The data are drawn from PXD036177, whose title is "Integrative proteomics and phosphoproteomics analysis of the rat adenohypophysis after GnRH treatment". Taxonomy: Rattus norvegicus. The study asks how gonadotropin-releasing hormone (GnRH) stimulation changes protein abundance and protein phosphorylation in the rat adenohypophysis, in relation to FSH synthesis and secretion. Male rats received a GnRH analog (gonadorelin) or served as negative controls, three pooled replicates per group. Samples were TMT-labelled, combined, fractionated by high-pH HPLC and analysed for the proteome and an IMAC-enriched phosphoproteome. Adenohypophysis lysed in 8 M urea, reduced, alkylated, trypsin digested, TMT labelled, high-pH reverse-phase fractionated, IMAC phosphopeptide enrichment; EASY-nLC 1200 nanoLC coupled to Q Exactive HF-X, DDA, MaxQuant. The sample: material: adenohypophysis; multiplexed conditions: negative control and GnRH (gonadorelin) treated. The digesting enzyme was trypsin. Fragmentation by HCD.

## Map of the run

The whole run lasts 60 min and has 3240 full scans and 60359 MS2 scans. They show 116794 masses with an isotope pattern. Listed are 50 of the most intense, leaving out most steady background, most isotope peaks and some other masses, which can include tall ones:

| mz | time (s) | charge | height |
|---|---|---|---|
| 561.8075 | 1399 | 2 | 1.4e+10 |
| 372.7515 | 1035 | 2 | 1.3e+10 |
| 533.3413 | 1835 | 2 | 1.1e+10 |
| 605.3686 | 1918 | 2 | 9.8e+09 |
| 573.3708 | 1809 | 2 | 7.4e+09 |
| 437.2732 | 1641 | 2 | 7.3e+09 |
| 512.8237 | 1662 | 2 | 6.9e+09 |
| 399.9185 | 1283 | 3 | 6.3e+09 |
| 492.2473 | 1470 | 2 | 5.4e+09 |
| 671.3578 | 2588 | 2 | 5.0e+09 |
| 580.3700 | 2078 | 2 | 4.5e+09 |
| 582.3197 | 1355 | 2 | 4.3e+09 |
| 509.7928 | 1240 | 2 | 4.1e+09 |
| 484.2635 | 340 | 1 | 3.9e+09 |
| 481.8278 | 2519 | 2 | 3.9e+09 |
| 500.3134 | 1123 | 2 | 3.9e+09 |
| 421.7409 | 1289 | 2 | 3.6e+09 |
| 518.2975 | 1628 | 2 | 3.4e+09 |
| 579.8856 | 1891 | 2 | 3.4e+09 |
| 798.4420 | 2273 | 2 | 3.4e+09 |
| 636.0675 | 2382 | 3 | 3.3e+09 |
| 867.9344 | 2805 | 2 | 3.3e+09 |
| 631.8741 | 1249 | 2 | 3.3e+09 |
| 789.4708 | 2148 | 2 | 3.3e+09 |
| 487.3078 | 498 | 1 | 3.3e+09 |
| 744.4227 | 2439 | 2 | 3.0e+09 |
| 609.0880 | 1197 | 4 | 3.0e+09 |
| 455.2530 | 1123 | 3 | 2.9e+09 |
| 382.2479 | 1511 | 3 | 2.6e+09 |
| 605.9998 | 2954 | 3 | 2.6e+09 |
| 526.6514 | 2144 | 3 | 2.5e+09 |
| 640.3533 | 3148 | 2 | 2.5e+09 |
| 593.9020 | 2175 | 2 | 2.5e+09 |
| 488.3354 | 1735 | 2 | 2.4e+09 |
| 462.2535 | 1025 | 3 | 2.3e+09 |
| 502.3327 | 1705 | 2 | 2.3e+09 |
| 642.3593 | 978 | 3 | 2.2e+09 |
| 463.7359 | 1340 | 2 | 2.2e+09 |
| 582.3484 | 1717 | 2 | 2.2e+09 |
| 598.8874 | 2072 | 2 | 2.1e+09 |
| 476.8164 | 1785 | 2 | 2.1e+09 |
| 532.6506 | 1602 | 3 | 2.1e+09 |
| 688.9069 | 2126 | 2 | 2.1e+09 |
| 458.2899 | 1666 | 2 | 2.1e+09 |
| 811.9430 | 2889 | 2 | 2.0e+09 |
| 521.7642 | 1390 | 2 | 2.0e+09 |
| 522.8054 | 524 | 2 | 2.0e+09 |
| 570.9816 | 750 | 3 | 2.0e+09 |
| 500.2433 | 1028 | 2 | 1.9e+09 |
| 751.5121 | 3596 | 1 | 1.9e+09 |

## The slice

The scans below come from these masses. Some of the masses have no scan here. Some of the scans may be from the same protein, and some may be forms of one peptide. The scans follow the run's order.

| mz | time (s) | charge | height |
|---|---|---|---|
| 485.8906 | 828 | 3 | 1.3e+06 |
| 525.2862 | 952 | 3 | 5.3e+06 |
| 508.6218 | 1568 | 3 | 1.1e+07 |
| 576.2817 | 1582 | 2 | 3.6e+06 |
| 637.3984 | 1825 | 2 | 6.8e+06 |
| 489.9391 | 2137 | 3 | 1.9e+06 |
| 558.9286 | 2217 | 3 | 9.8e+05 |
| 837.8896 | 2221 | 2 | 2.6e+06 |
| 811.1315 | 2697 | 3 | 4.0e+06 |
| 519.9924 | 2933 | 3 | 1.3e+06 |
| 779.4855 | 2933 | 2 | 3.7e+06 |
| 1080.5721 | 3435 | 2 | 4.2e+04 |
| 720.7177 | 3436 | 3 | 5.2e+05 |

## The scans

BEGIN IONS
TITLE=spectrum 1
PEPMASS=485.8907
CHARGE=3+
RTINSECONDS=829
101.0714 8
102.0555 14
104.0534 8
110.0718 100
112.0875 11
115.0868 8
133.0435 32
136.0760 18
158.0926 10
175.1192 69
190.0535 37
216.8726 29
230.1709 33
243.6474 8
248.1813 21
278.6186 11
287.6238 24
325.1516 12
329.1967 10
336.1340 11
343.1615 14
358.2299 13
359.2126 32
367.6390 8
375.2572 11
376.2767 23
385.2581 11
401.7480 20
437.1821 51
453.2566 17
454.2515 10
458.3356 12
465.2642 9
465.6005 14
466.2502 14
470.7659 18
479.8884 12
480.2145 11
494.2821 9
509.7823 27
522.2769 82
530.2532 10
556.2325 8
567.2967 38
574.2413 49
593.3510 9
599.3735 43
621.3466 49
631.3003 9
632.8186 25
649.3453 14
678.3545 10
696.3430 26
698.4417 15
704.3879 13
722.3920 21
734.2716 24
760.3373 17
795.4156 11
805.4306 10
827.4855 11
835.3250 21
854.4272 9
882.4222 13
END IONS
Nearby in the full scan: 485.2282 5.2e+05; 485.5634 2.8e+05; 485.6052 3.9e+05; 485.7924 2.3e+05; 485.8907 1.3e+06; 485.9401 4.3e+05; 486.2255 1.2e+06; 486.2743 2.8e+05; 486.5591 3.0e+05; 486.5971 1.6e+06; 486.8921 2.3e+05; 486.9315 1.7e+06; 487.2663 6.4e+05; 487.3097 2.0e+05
Peptide matches: no peptide assigned

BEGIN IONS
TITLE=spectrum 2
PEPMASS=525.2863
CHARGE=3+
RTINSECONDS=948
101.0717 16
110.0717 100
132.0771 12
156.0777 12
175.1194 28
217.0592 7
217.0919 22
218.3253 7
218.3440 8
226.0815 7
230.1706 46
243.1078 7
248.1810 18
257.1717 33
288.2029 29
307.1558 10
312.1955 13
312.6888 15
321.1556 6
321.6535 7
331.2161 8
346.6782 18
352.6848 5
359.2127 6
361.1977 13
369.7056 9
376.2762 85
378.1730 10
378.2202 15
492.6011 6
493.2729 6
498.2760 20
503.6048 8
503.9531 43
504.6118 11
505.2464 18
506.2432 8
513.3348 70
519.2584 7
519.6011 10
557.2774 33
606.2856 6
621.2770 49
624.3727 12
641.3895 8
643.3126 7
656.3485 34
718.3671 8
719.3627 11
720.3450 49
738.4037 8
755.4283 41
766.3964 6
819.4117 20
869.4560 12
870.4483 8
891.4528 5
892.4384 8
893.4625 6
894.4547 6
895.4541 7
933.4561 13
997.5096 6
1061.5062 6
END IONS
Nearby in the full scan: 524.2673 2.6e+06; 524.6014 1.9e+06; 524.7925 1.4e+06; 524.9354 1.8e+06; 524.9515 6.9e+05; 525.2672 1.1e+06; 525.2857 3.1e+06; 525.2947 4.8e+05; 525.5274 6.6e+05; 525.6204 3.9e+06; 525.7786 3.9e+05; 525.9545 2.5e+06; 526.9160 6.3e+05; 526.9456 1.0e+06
Peptide matches:
1. (+229.16)-EM(+15.99)DVVNQHK(+229.16): 99%
Source protein: Stalled ribosome sensor GCN1 (Gcn1, F1LRI5)
Fragment matches: {"y1": 376.2762, "y2": 513.3348, "y2(2+)": 257.1717, "y3": 641.3895, "y4": 755.4283, "y4(2+)": 378.2202, "b1": 359.2127, "b2": 506.2432, "b3": 621.2770, "b4": 720.3450, "b5": 819.4117, "b6": 933.4561, "b7": 1061.5062, "y3-NH3": 624.3727, "y3-NH3(2+)": 312.6888, "y4-NH3": 738.4037, "y4-NH3(2+)": 369.7056, "b3-CH4SO": 557.2774, "b4-CH4SO": 656.3485, "b6-CH4SO": 869.4560, "b7-CH4SO": 997.5096, "a1": 331.2161, "precursor-CH4SO(3+)": 503.9531, "precursor-NH3(3+)": 519.6011, "int(NQ)": 243.1078, "immonium Q": 101.0717, "immonium H": 110.0717, "whole tag": 230.1706}

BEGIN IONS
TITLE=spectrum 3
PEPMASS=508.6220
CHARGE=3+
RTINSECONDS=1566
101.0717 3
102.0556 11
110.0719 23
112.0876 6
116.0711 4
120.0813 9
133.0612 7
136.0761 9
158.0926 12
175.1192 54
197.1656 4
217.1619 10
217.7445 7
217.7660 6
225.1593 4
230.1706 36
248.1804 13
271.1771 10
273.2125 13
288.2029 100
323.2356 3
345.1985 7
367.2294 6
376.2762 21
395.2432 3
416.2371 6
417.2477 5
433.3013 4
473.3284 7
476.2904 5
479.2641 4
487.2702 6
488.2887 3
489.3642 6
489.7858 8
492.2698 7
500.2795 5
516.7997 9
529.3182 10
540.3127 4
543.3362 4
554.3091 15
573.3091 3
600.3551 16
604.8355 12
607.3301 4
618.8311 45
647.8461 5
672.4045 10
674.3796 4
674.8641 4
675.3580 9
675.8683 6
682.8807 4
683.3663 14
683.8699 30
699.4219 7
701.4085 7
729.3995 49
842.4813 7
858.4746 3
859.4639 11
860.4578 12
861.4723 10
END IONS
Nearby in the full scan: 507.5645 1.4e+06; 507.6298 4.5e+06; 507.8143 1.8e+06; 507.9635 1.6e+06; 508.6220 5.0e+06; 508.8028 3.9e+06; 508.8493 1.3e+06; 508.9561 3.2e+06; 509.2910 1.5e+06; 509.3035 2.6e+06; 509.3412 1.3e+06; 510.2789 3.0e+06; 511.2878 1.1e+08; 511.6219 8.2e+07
Peptide matches:
1. (+229.16)-FDK(+229.16)EEEIR: 98%
Source protein: Stalled ribosome sensor GCN1 (Gcn1, F1LRI5)
Fragment matches: {"y1": 175.1192, "y2": 288.2029, "y3": 417.2477, "y6(2+)": 516.7997, "b2": 492.2698, "b4(2+)": 489.7858, "b5(2+)": 554.3091, "b6(2+)": 618.8311, "y1-NH3": 158.0926, "y2-NH3": 271.1771, "immonium E": 102.0556, "immonium R-NH3": 112.0876, "immonium F": 120.0813, "whole tag": 230.1706}

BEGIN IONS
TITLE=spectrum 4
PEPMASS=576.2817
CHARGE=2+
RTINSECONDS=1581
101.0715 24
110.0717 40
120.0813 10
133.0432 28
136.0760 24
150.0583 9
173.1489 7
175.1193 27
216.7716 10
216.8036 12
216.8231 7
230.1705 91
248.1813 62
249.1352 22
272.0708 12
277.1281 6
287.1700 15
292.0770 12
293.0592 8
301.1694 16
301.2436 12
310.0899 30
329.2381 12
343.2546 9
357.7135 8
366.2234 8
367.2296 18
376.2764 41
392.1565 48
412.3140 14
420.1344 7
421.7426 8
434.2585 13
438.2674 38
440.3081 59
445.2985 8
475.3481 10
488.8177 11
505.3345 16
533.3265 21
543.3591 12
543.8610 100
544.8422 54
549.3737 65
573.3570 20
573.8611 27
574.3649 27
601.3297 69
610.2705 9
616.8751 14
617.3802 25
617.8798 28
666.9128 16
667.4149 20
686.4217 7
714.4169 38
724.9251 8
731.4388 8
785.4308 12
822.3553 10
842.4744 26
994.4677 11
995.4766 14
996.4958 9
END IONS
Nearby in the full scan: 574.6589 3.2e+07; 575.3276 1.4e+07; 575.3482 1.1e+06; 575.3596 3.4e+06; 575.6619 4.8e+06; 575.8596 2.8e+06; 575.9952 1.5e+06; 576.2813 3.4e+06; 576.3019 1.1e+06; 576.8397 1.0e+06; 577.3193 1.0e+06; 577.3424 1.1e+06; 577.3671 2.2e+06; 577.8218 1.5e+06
Peptide matches:
1. (+229.16)-HAYLQC(+57.02)M: 98%
Source protein: Stalled ribosome sensor GCN1 (Gcn1, F1LRI5)
Fragment matches: {"y1": 150.0583, "y2": 310.0899, "b1": 367.2296, "b2": 438.2674, "b3": 601.3297, "b4": 714.4169, "b4(2+)": 357.7135, "b5": 842.4744, "b5(2+)": 421.7426, "y2-H2O": 292.0770, "a4": 686.4217, "immonium Q": 101.0715, "immonium H": 110.0717, "immonium C(cam)": 133.0432, "immonium Y": 136.0760, "whole tag": 230.1705}

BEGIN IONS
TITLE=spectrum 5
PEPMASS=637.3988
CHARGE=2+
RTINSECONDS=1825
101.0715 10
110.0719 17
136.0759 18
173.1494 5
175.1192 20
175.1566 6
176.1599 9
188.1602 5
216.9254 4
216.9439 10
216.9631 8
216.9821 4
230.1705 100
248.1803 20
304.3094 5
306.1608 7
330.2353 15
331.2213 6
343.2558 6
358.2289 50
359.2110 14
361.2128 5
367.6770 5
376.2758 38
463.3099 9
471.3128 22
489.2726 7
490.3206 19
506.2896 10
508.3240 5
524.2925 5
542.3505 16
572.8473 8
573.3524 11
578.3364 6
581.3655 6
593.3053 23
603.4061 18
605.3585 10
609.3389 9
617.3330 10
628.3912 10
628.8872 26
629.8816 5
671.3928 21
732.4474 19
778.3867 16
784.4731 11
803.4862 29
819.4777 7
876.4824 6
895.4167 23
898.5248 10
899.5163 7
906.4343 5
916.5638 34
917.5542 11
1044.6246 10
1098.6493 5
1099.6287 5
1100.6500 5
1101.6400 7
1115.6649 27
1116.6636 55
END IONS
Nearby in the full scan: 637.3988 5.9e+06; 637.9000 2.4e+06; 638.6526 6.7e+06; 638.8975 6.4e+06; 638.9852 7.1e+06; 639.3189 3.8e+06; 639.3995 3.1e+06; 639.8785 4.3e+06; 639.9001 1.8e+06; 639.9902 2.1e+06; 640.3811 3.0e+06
Peptide matches:
1. (+229.16)-QLAEINK(+229.16): 65%
2. (+229.16)-QLAELNK(+229.16): 35%
Source protein: RING-type E3 ubiquitin transferase (Dzip3, D4A1V8)
Fragment matches (first sequence): {"y1": 376.2758, "y2": 490.3206, "y3": 603.4061, "y4": 732.4474, "y5": 803.4862, "y6": 916.5638, "b1": 358.2289, "b2": 471.3128, "b3": 542.3505, "b4": 671.3928, "b5": 784.4731, "b6": 898.5248, "a1": 330.2353, "precursor-H2O(2+)": 628.3912, "precursor-NH3(2+)": 628.8872, "immonium Q": 101.0715, "whole tag": 230.1705}

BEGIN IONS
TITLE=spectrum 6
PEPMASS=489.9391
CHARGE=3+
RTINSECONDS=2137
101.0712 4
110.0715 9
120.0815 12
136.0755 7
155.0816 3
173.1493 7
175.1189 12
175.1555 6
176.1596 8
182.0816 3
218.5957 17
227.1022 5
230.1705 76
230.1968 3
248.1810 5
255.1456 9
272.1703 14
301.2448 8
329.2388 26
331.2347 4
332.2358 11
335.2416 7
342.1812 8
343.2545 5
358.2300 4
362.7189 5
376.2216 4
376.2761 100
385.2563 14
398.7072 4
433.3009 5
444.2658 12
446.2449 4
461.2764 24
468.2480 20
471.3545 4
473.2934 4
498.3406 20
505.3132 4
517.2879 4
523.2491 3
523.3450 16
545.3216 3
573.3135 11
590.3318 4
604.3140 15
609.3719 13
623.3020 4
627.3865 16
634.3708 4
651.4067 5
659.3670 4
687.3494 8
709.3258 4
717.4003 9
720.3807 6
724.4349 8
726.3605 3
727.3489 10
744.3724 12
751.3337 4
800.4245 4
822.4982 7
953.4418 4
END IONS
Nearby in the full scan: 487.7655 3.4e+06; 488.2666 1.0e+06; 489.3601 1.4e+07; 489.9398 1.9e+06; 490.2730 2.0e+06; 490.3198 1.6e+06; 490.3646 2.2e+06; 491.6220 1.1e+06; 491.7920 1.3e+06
Peptide matches:
1. (+229.16)-VDENGPELLPR: 99%
Source protein: Stalled ribosome sensor GCN1 (Gcn1, F1LRI5)
Fragment matches: {"y1": 175.1189, "y2": 272.1703, "y3": 385.2563, "y4": 498.3406, "y5": 627.3865, "y6": 724.4349, "y6(2+)": 362.7189, "b1": 329.2388, "b2": 444.2658, "b3": 573.3135, "b4": 687.3494, "b5": 744.3724, "y2-NH3": 255.1456, "y5-H2O": 609.3719, "b5-H2O": 726.3605, "b5-NH3": 727.3489, "b7-NH3": 953.4418, "a1": 301.2448, "whole tag": 230.1705}

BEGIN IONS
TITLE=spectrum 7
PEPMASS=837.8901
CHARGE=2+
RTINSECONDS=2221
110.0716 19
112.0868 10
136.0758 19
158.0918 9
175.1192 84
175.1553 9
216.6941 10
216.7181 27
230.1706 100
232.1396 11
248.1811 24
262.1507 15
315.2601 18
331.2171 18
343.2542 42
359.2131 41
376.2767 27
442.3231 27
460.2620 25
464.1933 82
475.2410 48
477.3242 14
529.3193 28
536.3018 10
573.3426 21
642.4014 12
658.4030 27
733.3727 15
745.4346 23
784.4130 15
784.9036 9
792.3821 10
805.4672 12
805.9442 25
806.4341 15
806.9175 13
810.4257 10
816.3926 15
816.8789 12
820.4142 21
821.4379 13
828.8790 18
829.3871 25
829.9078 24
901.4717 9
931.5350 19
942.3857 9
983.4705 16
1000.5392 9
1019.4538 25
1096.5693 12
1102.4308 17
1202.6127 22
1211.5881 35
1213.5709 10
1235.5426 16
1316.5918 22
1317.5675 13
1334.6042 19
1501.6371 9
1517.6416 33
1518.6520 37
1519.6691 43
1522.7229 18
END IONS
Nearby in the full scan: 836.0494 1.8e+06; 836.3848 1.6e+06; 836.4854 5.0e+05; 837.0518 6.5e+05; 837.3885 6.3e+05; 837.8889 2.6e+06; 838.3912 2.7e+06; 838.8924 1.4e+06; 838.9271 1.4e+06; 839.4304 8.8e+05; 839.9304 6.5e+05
Peptide matches:
1. (+229.16)-ETIC(+57.02)SYLDC(+57.02)ER: 99%
Source protein: RING-type E3 ubiquitin transferase (Dzip3, D4A1V8)
Fragment matches: {"y1": 175.1192, "y3": 464.1933, "y7": 942.3857, "y8": 1102.4308, "b1": 359.2131, "b2": 460.2620, "b3": 573.3426, "b4": 733.3727, "b5": 820.4142, "b6": 983.4705, "b7": 1096.5693, "b8": 1211.5881, "y1-NH3": 158.0918, "a1": 331.2171, "precursor-H2O(2+)": 828.8790, "precursor-NH3(2+)": 829.3871, "immonium R-NH3": 112.0868, "immonium Y": 136.0758, "whole tag": 230.1706}

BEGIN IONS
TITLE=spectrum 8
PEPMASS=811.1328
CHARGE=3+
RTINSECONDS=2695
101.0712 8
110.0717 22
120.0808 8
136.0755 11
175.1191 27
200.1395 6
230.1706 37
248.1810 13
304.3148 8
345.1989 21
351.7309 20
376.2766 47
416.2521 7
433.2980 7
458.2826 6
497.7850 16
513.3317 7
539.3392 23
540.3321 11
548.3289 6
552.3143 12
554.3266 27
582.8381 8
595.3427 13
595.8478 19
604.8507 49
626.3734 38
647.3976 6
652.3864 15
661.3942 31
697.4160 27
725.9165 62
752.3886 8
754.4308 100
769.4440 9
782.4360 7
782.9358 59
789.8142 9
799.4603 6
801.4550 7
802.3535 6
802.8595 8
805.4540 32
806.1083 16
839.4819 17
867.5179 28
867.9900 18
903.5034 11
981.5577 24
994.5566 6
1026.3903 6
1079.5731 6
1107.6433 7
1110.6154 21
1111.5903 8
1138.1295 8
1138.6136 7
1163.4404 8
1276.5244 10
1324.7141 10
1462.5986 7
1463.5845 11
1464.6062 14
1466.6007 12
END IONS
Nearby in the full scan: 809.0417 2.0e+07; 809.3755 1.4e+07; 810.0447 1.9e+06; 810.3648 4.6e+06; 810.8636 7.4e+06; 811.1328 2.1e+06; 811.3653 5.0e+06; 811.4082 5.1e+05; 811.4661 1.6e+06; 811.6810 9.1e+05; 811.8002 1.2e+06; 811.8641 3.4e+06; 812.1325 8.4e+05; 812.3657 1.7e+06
Peptide matches:
1. (+229.16)-K(+229.16)DEYITIENLGASYK(+229.16): 99%
Source protein: RING-type E3 ubiquitin transferase (Dzip3, D4A1V8)
Fragment matches: {"y1": 376.2766, "y2": 539.3392, "y3": 626.3734, "y4": 697.4160, "y5": 754.4308, "y6": 867.5179, "y7": 981.5577, "y8": 1110.6154, "y10": 1324.7141, "b2(2+)": 351.7309, "b3(2+)": 416.2521, "b4": 994.5566, "b4(2+)": 497.7850, "b5": 1107.6433, "b5(2+)": 554.3266, "b6(2+)": 604.8507, "b7(2+)": 661.3942, "b8(2+)": 725.9165, "b9(2+)": 782.9358, "b10(2+)": 839.4819, "b11(2+)": 867.9900, "b12(2+)": 903.5034, "b6-H2O(2+)": 595.8478, "b7-H2O(2+)": 652.3864, "precursor-NH3(3+)": 805.4540, "immonium Y": 136.0755, "whole tag": 230.1706}

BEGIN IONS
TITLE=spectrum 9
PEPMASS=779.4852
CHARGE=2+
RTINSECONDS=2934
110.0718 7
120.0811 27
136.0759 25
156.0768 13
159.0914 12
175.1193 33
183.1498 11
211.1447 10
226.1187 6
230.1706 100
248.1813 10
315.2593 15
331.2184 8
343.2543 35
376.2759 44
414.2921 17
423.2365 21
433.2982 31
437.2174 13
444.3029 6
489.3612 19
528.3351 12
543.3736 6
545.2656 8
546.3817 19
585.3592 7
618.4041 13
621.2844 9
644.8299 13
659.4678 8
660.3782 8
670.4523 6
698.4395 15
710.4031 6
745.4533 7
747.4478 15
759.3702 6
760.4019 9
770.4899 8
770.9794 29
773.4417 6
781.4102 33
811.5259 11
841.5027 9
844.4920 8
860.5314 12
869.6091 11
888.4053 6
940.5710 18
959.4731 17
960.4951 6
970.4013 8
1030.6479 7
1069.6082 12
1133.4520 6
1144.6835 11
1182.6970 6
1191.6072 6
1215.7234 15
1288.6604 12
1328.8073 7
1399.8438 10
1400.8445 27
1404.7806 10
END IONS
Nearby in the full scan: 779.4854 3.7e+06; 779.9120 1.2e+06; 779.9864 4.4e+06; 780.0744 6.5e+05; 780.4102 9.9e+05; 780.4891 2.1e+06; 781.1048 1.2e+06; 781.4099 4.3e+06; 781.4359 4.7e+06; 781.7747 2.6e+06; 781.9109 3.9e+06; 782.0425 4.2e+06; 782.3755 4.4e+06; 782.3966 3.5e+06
Peptide matches:
1. (+229.16)-LANGLLEELK(+229.16): 99%
Source protein: Stalled ribosome sensor GCN1 (Gcn1, F1LRI5)
Fragment matches: {"y1": 376.2759, "y2": 489.3612, "y3": 618.4041, "y4": 747.4478, "y5": 860.5314, "y7": 1030.6479, "y8": 1144.6835, "y9": 1215.7234, "b1": 343.2543, "b2": 414.2921, "b3": 528.3351, "b4": 585.3592, "b5": 698.4395, "b6": 811.5259, "b7": 940.5710, "b8": 1069.6082, "b9": 1182.6970, "a1": 315.2593, "precursor-H2O(2+)": 770.4899, "precursor-NH3(2+)": 770.9794, "whole tag": 230.1706}

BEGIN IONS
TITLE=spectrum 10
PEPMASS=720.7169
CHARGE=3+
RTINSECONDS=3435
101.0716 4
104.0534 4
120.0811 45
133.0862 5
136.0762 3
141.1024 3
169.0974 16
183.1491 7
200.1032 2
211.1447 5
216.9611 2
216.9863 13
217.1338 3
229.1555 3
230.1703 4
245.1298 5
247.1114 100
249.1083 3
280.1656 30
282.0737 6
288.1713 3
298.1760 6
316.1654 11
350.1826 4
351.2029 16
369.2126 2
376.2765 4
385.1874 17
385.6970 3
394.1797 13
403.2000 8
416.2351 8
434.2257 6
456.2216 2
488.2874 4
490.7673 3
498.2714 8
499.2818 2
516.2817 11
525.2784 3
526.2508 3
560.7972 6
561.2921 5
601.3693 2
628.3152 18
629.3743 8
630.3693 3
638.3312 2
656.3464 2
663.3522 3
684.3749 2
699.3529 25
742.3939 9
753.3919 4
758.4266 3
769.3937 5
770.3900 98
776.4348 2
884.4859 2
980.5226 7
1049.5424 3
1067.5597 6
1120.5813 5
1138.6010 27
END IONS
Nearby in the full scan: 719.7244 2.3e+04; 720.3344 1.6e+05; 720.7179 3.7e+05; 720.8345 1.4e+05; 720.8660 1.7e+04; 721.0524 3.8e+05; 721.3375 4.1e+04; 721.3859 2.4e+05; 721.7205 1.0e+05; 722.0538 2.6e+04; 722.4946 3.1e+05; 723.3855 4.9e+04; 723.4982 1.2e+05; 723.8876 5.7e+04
Peptide matches:
1. (+229.16)-GEPDAAPLSAPAFSLIFPM: 99%
Source protein: Stalled ribosome sensor GCN1 (Gcn1, F1LRI5)
Fragment matches: {"y2": 247.1114, "y3": 394.1797, "b2": 416.2351, "b4": 628.3152, "b5": 699.3529, "b6": 770.3900, "b8": 980.5226, "b9": 1067.5597, "b10": 1138.6010, "b9-H2O": 1049.5424, "b10-H2O": 1120.5813, "a6": 742.3939, "int(AP-CO)": 141.1024, "int(AP)": 169.0974, "int(PL-CO)": 183.1491, "int(PL)": 211.1447, "int(FP-CO)": 217.1338, "int(FP)": 245.1298, "int(PLS-H2O)": 280.1656, "int(PLS)": 298.1760, "int(PAF)": 316.1654, "int(APLS)": 369.2126, "int(PAFS)": 403.2000, "int(PAFSL)": 516.2817, "immonium M": 104.0534, "immonium F": 120.0811, "whole tag": 230.1703}

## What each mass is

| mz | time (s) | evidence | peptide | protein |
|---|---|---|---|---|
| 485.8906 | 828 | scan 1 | unlabelled | - |
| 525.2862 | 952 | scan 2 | (+229.16)-EM(+15.99)DVVNQHK(+229.16) | Gcn1 |
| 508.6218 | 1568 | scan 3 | (+229.16)-FDK(+229.16)EEEIR | Gcn1 |
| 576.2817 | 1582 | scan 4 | (+229.16)-HAYLQC(+57.02)M | Gcn1 |
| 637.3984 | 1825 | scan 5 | (+229.16)-QLAEINK(+229.16) (I or L uncertain) | Dzip3 |
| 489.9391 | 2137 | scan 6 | (+229.16)-VDENGPELLPR | Gcn1 |
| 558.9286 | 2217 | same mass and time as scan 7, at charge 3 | (+229.16)-ETIC(+57.02)SYLDC(+57.02)ER | Dzip3 |
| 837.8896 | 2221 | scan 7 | (+229.16)-ETIC(+57.02)SYLDC(+57.02)ER | Dzip3 |
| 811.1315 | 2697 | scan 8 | (+229.16)-K(+229.16)DEYITIENLGASYK(+229.16) | Dzip3 |
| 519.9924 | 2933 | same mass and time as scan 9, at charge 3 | (+229.16)-LANGLLEELK(+229.16) | Gcn1 |
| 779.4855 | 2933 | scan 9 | (+229.16)-LANGLLEELK(+229.16) | Gcn1 |
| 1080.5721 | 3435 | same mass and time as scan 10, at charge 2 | (+229.16)-GEPDAAPLSAPAFSLIFPM | Gcn1 |
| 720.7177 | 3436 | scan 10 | (+229.16)-GEPDAAPLSAPAFSLIFPM | Gcn1 |

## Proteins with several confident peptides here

- Scans 2, 3, 4, 6, 9 and 10: 6 peptides of Stalled ribosome sensor GCN1 (Gcn1, F1LRI5). These scans cover residues 212-220, 444-450, 600-609, 966-984, 1027-1037 and 1135-1142 of its 2671 residues.
- Scans 5, 7 and 8: 3 peptides of RING-type E3 ubiquitin transferase (Dzip3, D4A1V8). These scans cover residues 250-260, 344-358 and 630-636 of its 1204 residues.